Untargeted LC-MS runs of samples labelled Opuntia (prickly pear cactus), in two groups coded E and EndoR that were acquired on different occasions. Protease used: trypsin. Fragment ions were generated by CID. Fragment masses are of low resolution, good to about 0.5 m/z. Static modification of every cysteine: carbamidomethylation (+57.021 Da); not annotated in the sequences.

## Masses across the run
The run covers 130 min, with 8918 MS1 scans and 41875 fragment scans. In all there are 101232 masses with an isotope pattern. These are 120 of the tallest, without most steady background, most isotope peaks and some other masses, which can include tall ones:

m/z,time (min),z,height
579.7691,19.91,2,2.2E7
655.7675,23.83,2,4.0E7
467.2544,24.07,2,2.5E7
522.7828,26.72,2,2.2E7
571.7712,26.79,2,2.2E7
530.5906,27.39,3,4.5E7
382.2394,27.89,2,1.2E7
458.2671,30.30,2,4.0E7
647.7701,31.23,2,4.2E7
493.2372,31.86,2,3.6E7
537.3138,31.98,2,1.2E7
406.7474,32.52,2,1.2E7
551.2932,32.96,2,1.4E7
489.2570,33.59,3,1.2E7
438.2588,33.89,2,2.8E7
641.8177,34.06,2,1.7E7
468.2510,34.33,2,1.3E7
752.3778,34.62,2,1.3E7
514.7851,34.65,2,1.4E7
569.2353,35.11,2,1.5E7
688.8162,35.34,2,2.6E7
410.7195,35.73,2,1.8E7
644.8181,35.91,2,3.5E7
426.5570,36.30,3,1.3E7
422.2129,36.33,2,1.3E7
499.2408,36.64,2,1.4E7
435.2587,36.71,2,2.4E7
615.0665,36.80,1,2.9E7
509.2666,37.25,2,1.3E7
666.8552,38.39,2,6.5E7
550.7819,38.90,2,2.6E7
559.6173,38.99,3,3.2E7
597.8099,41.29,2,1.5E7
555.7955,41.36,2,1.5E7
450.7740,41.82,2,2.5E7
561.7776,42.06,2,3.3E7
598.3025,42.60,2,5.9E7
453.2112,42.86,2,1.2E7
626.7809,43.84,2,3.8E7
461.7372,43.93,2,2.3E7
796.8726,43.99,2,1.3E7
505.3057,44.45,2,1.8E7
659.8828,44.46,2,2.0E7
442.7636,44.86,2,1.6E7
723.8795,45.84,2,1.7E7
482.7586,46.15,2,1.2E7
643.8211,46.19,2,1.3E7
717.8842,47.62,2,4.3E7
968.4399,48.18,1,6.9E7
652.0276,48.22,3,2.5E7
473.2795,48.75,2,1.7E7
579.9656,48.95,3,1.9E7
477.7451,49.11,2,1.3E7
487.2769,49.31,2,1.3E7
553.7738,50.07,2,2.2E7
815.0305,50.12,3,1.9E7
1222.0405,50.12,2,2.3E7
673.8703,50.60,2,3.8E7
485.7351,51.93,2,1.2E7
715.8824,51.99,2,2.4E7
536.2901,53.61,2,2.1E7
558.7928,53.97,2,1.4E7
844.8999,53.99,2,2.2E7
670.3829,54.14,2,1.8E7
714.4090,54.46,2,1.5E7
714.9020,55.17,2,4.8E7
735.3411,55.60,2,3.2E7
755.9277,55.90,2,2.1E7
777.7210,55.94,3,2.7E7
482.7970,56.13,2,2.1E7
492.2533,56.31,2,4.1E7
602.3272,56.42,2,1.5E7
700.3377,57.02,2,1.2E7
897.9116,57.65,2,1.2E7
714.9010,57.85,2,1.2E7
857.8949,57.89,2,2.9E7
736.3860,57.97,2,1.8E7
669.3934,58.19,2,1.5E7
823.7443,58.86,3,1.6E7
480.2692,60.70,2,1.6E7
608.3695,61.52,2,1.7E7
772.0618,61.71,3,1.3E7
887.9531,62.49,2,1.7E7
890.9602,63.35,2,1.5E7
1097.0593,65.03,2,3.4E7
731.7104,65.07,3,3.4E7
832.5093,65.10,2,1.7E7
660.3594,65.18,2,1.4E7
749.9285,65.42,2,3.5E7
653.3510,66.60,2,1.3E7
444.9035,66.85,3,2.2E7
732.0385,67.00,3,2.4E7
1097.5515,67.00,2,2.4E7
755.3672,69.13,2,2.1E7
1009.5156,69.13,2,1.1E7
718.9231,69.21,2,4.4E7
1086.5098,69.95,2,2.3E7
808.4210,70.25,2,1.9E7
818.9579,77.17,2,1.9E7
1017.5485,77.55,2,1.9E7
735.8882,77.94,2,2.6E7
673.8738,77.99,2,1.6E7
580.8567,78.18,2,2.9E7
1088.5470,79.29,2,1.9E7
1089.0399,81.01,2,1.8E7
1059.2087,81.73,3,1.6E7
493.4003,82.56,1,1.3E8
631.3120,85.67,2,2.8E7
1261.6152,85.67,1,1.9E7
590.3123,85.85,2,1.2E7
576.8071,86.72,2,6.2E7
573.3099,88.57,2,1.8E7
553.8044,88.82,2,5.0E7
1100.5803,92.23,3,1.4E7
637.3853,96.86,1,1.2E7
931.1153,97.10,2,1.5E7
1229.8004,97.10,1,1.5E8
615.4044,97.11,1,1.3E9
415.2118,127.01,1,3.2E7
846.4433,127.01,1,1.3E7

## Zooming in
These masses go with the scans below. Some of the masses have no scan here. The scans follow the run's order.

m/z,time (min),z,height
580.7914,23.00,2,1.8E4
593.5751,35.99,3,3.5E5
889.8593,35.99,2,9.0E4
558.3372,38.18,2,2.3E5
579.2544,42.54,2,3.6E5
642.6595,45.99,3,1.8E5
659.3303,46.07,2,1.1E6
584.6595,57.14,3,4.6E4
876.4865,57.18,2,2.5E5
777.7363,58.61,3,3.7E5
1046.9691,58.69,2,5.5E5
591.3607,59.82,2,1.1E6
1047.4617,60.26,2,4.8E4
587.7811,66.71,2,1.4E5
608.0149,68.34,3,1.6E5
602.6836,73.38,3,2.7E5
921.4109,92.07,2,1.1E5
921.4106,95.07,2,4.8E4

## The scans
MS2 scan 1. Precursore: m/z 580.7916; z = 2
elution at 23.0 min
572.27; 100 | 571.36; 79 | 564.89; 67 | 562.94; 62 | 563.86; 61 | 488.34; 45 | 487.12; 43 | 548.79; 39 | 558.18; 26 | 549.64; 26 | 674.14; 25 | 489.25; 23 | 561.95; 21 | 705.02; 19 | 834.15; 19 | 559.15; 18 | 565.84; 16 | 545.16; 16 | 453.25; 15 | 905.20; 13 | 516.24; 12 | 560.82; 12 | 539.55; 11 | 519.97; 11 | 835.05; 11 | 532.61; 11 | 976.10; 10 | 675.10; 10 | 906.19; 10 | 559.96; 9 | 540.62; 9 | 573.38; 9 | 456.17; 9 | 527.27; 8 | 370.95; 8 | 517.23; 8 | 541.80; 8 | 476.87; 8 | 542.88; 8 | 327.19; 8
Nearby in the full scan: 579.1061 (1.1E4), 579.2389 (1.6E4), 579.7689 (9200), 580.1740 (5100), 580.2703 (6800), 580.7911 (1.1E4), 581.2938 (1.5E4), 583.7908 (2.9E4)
ID: ALAAEM(ox)APNTR
Estimated probability: 99%
What each peak is:
b4	327.19
y8^2+	453.25
b5	456.17
y4	487.12
y10^2+	545.16
y5	558.18
p-18^2+	571.36
b7	674.14
b7 M+1	675.10
y6	705.02
y7	834.15
y7 M+1	835.05
y8	905.20

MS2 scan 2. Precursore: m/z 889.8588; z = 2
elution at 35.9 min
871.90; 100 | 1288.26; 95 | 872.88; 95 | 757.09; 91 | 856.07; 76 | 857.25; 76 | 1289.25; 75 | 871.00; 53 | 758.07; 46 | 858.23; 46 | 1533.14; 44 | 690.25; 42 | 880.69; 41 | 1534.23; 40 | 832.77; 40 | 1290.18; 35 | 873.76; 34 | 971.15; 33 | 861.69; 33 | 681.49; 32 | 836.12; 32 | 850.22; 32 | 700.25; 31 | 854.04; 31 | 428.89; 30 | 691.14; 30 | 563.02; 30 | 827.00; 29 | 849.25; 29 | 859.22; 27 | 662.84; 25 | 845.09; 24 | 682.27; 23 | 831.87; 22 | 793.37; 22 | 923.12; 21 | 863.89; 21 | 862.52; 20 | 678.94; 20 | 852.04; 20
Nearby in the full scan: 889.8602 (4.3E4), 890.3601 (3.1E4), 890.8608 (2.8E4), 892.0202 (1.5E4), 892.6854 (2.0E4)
ID: DATEDFEDVGHSDDAR
Estimated probability: 99%
What each peak is:
y8^2+	428.89
y5	563.02
b6	678.94
y12^2+	681.49
y6	700.25
y7	757.09
y7 M+1	758.07
y8	856.07
p-18^2+	880.69
b8	923.12
y9	971.15

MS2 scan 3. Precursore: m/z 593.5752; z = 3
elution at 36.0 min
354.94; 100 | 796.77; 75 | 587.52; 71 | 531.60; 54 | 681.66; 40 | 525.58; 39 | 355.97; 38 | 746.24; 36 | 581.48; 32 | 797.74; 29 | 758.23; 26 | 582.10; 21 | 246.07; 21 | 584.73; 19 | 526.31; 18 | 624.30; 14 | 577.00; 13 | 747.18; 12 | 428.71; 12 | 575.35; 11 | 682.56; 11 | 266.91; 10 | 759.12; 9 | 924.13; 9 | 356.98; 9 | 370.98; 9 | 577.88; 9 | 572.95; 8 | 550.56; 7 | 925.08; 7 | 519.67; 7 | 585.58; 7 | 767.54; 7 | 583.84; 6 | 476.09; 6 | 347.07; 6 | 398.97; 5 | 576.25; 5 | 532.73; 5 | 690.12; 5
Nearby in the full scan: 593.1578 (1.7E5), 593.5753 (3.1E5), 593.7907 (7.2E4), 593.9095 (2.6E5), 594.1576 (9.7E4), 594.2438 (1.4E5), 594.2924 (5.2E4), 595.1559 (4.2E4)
ID: DATEDFEDVGHSDDAR
Estimated probability: 99%
What each peak is:
y2	246.07
y8^2+	428.71
y4	476.09
y14^3+ or b10-18^2+	531.60
y10^2+	550.56
p-18^3+	587.52
y11^2+	624.30
y12^2+	681.66
y13^2+	746.24
b14-18^2+	758.23
b14^2+	767.54
y14^2+	796.77

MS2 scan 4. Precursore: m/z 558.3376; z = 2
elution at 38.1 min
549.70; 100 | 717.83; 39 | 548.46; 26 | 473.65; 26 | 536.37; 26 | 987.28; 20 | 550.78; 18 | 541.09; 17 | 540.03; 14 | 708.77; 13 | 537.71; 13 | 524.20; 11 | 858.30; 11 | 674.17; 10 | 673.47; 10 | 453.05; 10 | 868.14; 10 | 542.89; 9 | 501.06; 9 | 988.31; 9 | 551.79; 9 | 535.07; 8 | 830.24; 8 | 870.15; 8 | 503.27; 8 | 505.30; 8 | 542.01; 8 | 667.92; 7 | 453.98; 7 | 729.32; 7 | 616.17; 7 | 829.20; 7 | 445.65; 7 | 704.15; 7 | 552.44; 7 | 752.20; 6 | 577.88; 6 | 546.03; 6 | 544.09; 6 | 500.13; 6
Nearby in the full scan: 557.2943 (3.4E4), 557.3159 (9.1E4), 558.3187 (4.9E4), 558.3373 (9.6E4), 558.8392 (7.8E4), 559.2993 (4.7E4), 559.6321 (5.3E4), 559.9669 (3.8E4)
ID: KEELLAAITK
Estimated probability: 80%
What each peak is:
b4	500.13
y5	503.27
y6	616.17
y7	729.32
y8	858.30
b8	868.14
y9	987.28
y9 M+1	988.31

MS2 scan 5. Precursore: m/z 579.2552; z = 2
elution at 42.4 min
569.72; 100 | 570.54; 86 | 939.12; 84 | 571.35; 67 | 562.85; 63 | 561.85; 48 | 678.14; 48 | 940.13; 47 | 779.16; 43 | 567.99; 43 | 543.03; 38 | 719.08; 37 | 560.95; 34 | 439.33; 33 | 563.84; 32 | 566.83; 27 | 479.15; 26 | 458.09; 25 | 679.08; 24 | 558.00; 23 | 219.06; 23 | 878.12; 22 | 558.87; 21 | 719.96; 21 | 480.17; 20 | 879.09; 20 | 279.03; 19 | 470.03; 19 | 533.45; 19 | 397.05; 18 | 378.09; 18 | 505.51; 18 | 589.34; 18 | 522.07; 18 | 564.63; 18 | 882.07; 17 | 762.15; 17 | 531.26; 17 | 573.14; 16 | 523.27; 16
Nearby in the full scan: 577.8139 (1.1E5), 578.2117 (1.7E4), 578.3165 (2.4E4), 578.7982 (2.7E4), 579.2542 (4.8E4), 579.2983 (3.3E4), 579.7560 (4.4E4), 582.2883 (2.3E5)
ID: FAGYDNWER
Estimated probability: 95%
What each peak is:
b2	219.06
y7^2+	470.03
y8^2+	505.51
y5	719.08
y5 M+1	719.96
y6	882.07
y7	939.12
y7 M+1	940.13

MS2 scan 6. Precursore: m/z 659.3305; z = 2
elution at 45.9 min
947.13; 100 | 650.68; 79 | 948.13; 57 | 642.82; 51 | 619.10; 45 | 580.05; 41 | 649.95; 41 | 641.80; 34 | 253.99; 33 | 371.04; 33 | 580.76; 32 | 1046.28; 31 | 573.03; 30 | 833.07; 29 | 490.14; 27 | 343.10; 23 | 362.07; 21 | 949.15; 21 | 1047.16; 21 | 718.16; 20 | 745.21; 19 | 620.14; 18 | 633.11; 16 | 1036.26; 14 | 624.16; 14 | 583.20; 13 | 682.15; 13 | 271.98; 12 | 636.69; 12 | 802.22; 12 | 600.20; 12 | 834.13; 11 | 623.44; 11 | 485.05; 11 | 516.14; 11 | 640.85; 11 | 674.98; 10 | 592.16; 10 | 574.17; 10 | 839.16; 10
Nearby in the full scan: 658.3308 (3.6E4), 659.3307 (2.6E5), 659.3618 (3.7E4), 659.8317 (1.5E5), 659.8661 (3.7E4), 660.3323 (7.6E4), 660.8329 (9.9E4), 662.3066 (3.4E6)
ID: ASLVNDVEDVEK
Estimated probability: 95%
What each peak is:
b3-18	253.99
b3	271.98
a4	343.10
b4	371.04
b5	485.05
y4	490.14
y10^2+	580.05
b6	600.20
y5	619.10
y5 M+1	620.14
y11^2+	624.16
p-18^2+	649.95
b7-17	682.15
y6	718.16
y7	833.07
y7 M+1	834.13
y8	947.13
y8 M+1	948.13
y9	1046.28
y9 M+1	1047.16

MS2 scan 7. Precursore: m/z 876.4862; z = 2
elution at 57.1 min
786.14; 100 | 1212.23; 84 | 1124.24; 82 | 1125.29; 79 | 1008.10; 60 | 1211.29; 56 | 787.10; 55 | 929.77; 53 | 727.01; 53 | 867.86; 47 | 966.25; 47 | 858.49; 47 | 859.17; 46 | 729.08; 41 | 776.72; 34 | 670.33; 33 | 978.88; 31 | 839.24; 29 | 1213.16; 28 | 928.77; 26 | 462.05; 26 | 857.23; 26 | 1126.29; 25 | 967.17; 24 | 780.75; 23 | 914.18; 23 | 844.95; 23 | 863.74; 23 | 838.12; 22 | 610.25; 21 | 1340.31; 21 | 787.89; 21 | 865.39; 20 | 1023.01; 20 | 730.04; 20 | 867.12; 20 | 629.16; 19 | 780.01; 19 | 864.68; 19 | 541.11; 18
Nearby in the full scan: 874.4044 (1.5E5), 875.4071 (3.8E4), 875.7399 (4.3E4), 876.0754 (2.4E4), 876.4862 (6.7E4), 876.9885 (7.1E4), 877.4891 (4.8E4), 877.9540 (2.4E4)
ID: ISVIQSPLQGPGLAESR
Estimated probability: 99%
What each peak is:
y4	462.05
b5	541.11
b6-18	610.25
y13^2+	670.33
y14^2+	727.01
y7	729.08
y7 M+1	730.04
y15^2+	776.72
y8	786.14
y8 M+1	787.10
b8	838.12
p-18^2+	867.12
y9	914.18
b9	966.25
b9 M+1	967.17
y11	1124.24
y12	1211.29

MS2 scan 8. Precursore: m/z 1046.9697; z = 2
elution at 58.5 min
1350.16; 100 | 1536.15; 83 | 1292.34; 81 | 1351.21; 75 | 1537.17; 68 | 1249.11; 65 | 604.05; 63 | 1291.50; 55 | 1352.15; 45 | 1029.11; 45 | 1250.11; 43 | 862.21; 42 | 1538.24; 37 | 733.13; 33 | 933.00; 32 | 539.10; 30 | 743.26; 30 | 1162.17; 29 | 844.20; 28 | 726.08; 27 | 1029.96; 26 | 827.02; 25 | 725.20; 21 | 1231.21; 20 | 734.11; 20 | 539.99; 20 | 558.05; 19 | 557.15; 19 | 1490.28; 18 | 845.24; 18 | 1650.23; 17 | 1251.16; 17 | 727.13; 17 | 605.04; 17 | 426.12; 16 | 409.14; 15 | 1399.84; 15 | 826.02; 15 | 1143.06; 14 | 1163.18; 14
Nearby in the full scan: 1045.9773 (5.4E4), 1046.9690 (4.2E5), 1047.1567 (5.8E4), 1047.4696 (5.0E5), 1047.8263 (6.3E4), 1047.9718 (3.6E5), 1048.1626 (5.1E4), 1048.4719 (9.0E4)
ID: DNLTLWTSDNAEEGGDDIK
Estimated probability: 75%
Other contenders: DNLTLWTSDNAEDGGDEIK (confidence 15%); DNLTLWTSDNAEDAGDDIK (confidence 10%)
What each peak is (first sequence):
b4-18	426.12
b5-18	539.10
b5	557.15
y6	604.05
y6 M+1	605.04
b6-18	725.20
b6-17	726.08
y7	733.13
y7 M+1	734.11
b6	743.26
b7-18	826.02
b7-17	827.02
b7	844.20
b7 M+1	845.24
y8	862.21
y9	933.00
b10-17	1143.06
y11	1162.17
y11 M+1	1163.18
b11	1231.21
y12	1249.11
y12 M+1	1250.11
y13	1350.16
y13 M+1	1351.21
y14	1536.15
y14 M+1	1537.17

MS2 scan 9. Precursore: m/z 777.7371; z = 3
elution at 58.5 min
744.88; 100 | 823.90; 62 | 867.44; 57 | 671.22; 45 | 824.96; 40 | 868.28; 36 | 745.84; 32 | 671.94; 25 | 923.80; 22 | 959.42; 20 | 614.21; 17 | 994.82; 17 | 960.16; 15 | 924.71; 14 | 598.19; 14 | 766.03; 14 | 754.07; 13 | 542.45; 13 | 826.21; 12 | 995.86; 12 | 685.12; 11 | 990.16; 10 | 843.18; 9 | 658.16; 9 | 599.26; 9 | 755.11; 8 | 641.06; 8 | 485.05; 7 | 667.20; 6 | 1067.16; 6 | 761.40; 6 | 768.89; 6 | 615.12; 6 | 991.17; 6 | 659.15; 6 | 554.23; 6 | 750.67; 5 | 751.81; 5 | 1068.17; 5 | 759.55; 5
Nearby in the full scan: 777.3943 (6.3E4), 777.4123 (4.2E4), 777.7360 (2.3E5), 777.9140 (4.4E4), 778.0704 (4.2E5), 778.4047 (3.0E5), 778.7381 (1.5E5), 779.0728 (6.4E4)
ID: ASALAALSSAFNPASGEKPTSPTR
Estimated probability: 90%
What each peak is:
b6	485.05
b7	598.19
y12^2+	614.21
y6-17	641.06
y6	658.16
b8-18	667.20
y13^2+	671.22
b8	685.12
y14^2+	744.88
y23^3+ or b9-18	754.07
y16^2+	823.90
b10	843.18
y17^2+	867.44
y18^2+	923.80
y19^2+	959.42
b11	990.16
b11 M+1	991.17
y20^2+	994.82

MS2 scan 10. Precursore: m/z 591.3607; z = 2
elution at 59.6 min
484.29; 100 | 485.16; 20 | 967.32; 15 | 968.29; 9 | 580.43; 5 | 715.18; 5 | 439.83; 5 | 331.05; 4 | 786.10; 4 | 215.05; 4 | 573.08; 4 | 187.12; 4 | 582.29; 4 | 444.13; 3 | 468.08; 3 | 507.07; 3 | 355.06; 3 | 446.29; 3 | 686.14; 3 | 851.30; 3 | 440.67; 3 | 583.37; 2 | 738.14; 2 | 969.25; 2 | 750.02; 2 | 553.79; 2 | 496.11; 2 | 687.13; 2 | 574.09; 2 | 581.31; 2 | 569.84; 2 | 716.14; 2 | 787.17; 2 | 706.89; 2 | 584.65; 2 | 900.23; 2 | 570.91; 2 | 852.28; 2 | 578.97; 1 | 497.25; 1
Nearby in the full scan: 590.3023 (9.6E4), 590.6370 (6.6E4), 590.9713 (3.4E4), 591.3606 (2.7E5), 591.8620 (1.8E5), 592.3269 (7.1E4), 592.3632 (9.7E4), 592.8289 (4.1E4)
ID: TIPAILEIPSK
Estimated probability: 95%
What each peak is:
a2	187.12
b2	215.05
y3	331.05
a4	355.06
y4	444.13
a5	468.08
y9^2+	484.29
b5	496.11
y5	573.08
y5 M+1	574.09
p-18^2+	582.29
y6	686.14
b7	738.14
b8	851.30
y9	967.32
y9 M+1	968.29

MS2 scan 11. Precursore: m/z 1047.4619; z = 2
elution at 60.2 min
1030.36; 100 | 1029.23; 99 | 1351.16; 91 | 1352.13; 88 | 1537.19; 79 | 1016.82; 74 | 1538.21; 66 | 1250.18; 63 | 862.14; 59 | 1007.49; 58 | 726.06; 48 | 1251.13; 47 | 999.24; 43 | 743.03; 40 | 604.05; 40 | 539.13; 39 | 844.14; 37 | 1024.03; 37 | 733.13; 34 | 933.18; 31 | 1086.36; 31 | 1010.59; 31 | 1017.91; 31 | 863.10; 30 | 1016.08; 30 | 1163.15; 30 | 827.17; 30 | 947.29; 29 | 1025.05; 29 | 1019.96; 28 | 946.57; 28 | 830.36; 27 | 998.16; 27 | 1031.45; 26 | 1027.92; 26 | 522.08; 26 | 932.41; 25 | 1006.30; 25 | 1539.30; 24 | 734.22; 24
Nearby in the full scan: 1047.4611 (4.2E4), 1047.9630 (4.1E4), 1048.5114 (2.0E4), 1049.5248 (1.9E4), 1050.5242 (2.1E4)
ID: DNLTLWTSDN(deam)AEEGGDDIK
Estimated probability: 85%
What each peak is:
b5-18	539.13
y6	604.05
b6-17	726.06
y7	733.13
b6	743.03
b7-17	827.17
b7	844.14
y8	862.14
y8 M+1	863.10
y9	933.18
y11	1163.15
y12	1250.18
y12 M+1	1251.13
y13	1351.16
y13 M+1	1352.13
y14	1537.19
y14 M+1	1538.21

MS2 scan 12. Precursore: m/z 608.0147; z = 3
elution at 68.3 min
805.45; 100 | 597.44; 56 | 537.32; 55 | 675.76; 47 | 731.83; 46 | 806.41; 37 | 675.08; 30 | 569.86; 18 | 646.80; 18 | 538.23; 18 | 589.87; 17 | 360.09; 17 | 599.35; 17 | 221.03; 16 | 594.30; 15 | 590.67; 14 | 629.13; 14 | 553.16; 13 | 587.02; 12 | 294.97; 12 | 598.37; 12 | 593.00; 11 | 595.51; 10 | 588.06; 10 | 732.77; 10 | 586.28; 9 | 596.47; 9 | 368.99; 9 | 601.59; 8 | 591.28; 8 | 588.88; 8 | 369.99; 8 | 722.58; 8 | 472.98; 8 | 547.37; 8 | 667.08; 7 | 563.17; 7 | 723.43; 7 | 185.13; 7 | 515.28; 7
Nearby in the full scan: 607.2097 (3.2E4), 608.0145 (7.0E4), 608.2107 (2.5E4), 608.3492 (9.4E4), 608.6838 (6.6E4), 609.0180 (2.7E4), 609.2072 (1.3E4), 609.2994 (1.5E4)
ID: LVM(ox)LGVPNKPLELHVF
Estimated probability: 90%
What each peak is:
a2	185.13
b3	360.09
y4	515.28
y14^3+	537.32
b15^3+	553.16
b11^2+	589.87
y10^2+	597.44
y11^2+	646.80
y12^2+	675.76
y13^2+	731.83
y14^2+	805.45

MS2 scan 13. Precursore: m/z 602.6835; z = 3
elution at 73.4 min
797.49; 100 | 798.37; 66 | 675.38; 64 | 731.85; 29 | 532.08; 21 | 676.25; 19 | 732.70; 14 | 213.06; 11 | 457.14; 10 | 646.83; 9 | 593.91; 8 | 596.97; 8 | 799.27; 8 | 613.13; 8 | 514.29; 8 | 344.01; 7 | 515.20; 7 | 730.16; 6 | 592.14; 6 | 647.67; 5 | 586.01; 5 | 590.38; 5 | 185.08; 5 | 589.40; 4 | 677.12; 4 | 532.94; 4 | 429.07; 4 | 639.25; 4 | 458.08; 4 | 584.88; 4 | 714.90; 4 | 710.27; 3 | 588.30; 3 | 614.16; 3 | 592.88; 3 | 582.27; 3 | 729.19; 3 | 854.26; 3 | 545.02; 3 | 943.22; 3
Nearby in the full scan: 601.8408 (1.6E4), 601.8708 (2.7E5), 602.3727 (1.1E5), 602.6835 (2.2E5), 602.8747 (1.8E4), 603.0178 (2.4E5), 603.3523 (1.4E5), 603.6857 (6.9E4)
Compared with scan 12, the neutral mass is about 15.99 Da lighter. Recurring here: scan 12's y12^2+ and y13^2+. Moved by the same mass, divided by the ion's charge: that scan's b3 to 344.01, y14^2+ to 797.49, y14^3+ to 532.08.
ID: LVMLGVPNKPLELHVF
Estimated probability: 99%
What each peak is:
a2	185.08
b2	213.06
b3	344.01
b4	457.14
b4 M+1	458.08
b5	514.29
y14^3+	532.08
b6	613.13
b6 M+1	614.16
y11^2+ or b12^2+	646.83
y12^2+	675.38
b7	710.27
y13^2+	731.85
y14^2+	797.49
y7	854.26

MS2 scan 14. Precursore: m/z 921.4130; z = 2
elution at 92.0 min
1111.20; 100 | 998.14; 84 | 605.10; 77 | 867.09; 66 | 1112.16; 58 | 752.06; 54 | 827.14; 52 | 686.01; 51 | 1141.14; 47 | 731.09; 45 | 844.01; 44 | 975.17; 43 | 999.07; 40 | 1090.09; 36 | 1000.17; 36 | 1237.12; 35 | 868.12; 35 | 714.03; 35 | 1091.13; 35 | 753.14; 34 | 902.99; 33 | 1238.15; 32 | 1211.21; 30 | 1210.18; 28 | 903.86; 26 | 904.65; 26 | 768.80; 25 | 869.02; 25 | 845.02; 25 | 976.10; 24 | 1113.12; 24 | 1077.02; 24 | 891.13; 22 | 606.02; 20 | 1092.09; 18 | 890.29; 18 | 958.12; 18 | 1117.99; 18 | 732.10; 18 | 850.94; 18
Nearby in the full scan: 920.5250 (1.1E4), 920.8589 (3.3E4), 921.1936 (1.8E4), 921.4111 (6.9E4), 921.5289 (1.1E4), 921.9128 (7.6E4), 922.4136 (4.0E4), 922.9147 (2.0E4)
ID: GNEMAEVLMDFPQLTM(ox)
Estimated probability: 35%
What each peak is:
y5	605.10
y5 M+1	606.02
b7-17	714.03
b7	731.09
b7 M+1	732.10
y6	752.06
y6 M+1	753.14
b8	844.01
b8 M+1	845.02
y7	867.09
y7 M+1	868.12
b9-17	958.12
b9	975.17
b9 M+1	976.10
y8	998.14
y8 M+1	999.07
b10	1090.09
y9	1111.20
y9 M+1	1112.16
y10	1210.18
b11	1237.12
b11 M+1	1238.15

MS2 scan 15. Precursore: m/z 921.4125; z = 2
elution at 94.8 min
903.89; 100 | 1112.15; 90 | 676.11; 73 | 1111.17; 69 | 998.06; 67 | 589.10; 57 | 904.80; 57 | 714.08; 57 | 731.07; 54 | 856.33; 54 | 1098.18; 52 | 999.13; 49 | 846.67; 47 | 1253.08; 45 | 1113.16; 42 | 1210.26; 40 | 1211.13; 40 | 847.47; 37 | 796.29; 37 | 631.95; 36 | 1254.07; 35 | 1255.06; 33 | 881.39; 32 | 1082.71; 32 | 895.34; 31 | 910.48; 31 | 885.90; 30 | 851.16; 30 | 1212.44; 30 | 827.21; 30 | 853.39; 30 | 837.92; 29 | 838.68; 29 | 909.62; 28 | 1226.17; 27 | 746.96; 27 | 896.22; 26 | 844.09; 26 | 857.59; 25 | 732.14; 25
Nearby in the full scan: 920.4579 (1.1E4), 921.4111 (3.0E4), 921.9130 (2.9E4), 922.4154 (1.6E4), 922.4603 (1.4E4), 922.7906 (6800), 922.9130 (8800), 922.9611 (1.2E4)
ID: GNEMAEVLM(ox)DFPQLTM
Estimated probability: 35%
What each peak is:
y5	589.10
b6	631.95
b7	731.07
b7 M+1	732.14
b8-17	827.21
b8	844.09
y7	851.16
y8	998.06
y8 M+1	999.13
y9	1111.17
y10	1210.26
b11	1253.08
b11 M+1	1254.07

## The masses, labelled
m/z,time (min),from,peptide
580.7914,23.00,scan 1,ALAAEM(ox)APNTR
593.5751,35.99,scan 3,DATEDFEDVGHSDDAR
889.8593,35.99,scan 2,DATEDFEDVGHSDDAR
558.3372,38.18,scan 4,KEELLAAITK (uncertain)
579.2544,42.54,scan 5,FAGYDNWER
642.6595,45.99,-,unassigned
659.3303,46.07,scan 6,ASLVNDVEDVEK
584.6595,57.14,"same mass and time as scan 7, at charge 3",ISVIQSPLQGPGLAESR
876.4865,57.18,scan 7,ISVIQSPLQGPGLAESR
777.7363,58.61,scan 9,ASALAALSSAFNPASGEKPTSPTR
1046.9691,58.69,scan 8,DNLTLWTSDNAEEGGDDIK (uncertain)
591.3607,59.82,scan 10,TIPAILEIPSK
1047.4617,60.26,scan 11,DNLTLWTSDN(deam)AEEGGDDIK
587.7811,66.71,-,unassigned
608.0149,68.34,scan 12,LVM(ox)LGVPNKPLELHVF
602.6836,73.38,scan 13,LVMLGVPNKPLELHVF
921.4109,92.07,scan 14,GNEMAEVLMDFPQLTM(ox) (only a guess)
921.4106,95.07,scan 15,GNEMAEVLM(ox)DFPQLTM (only a guess)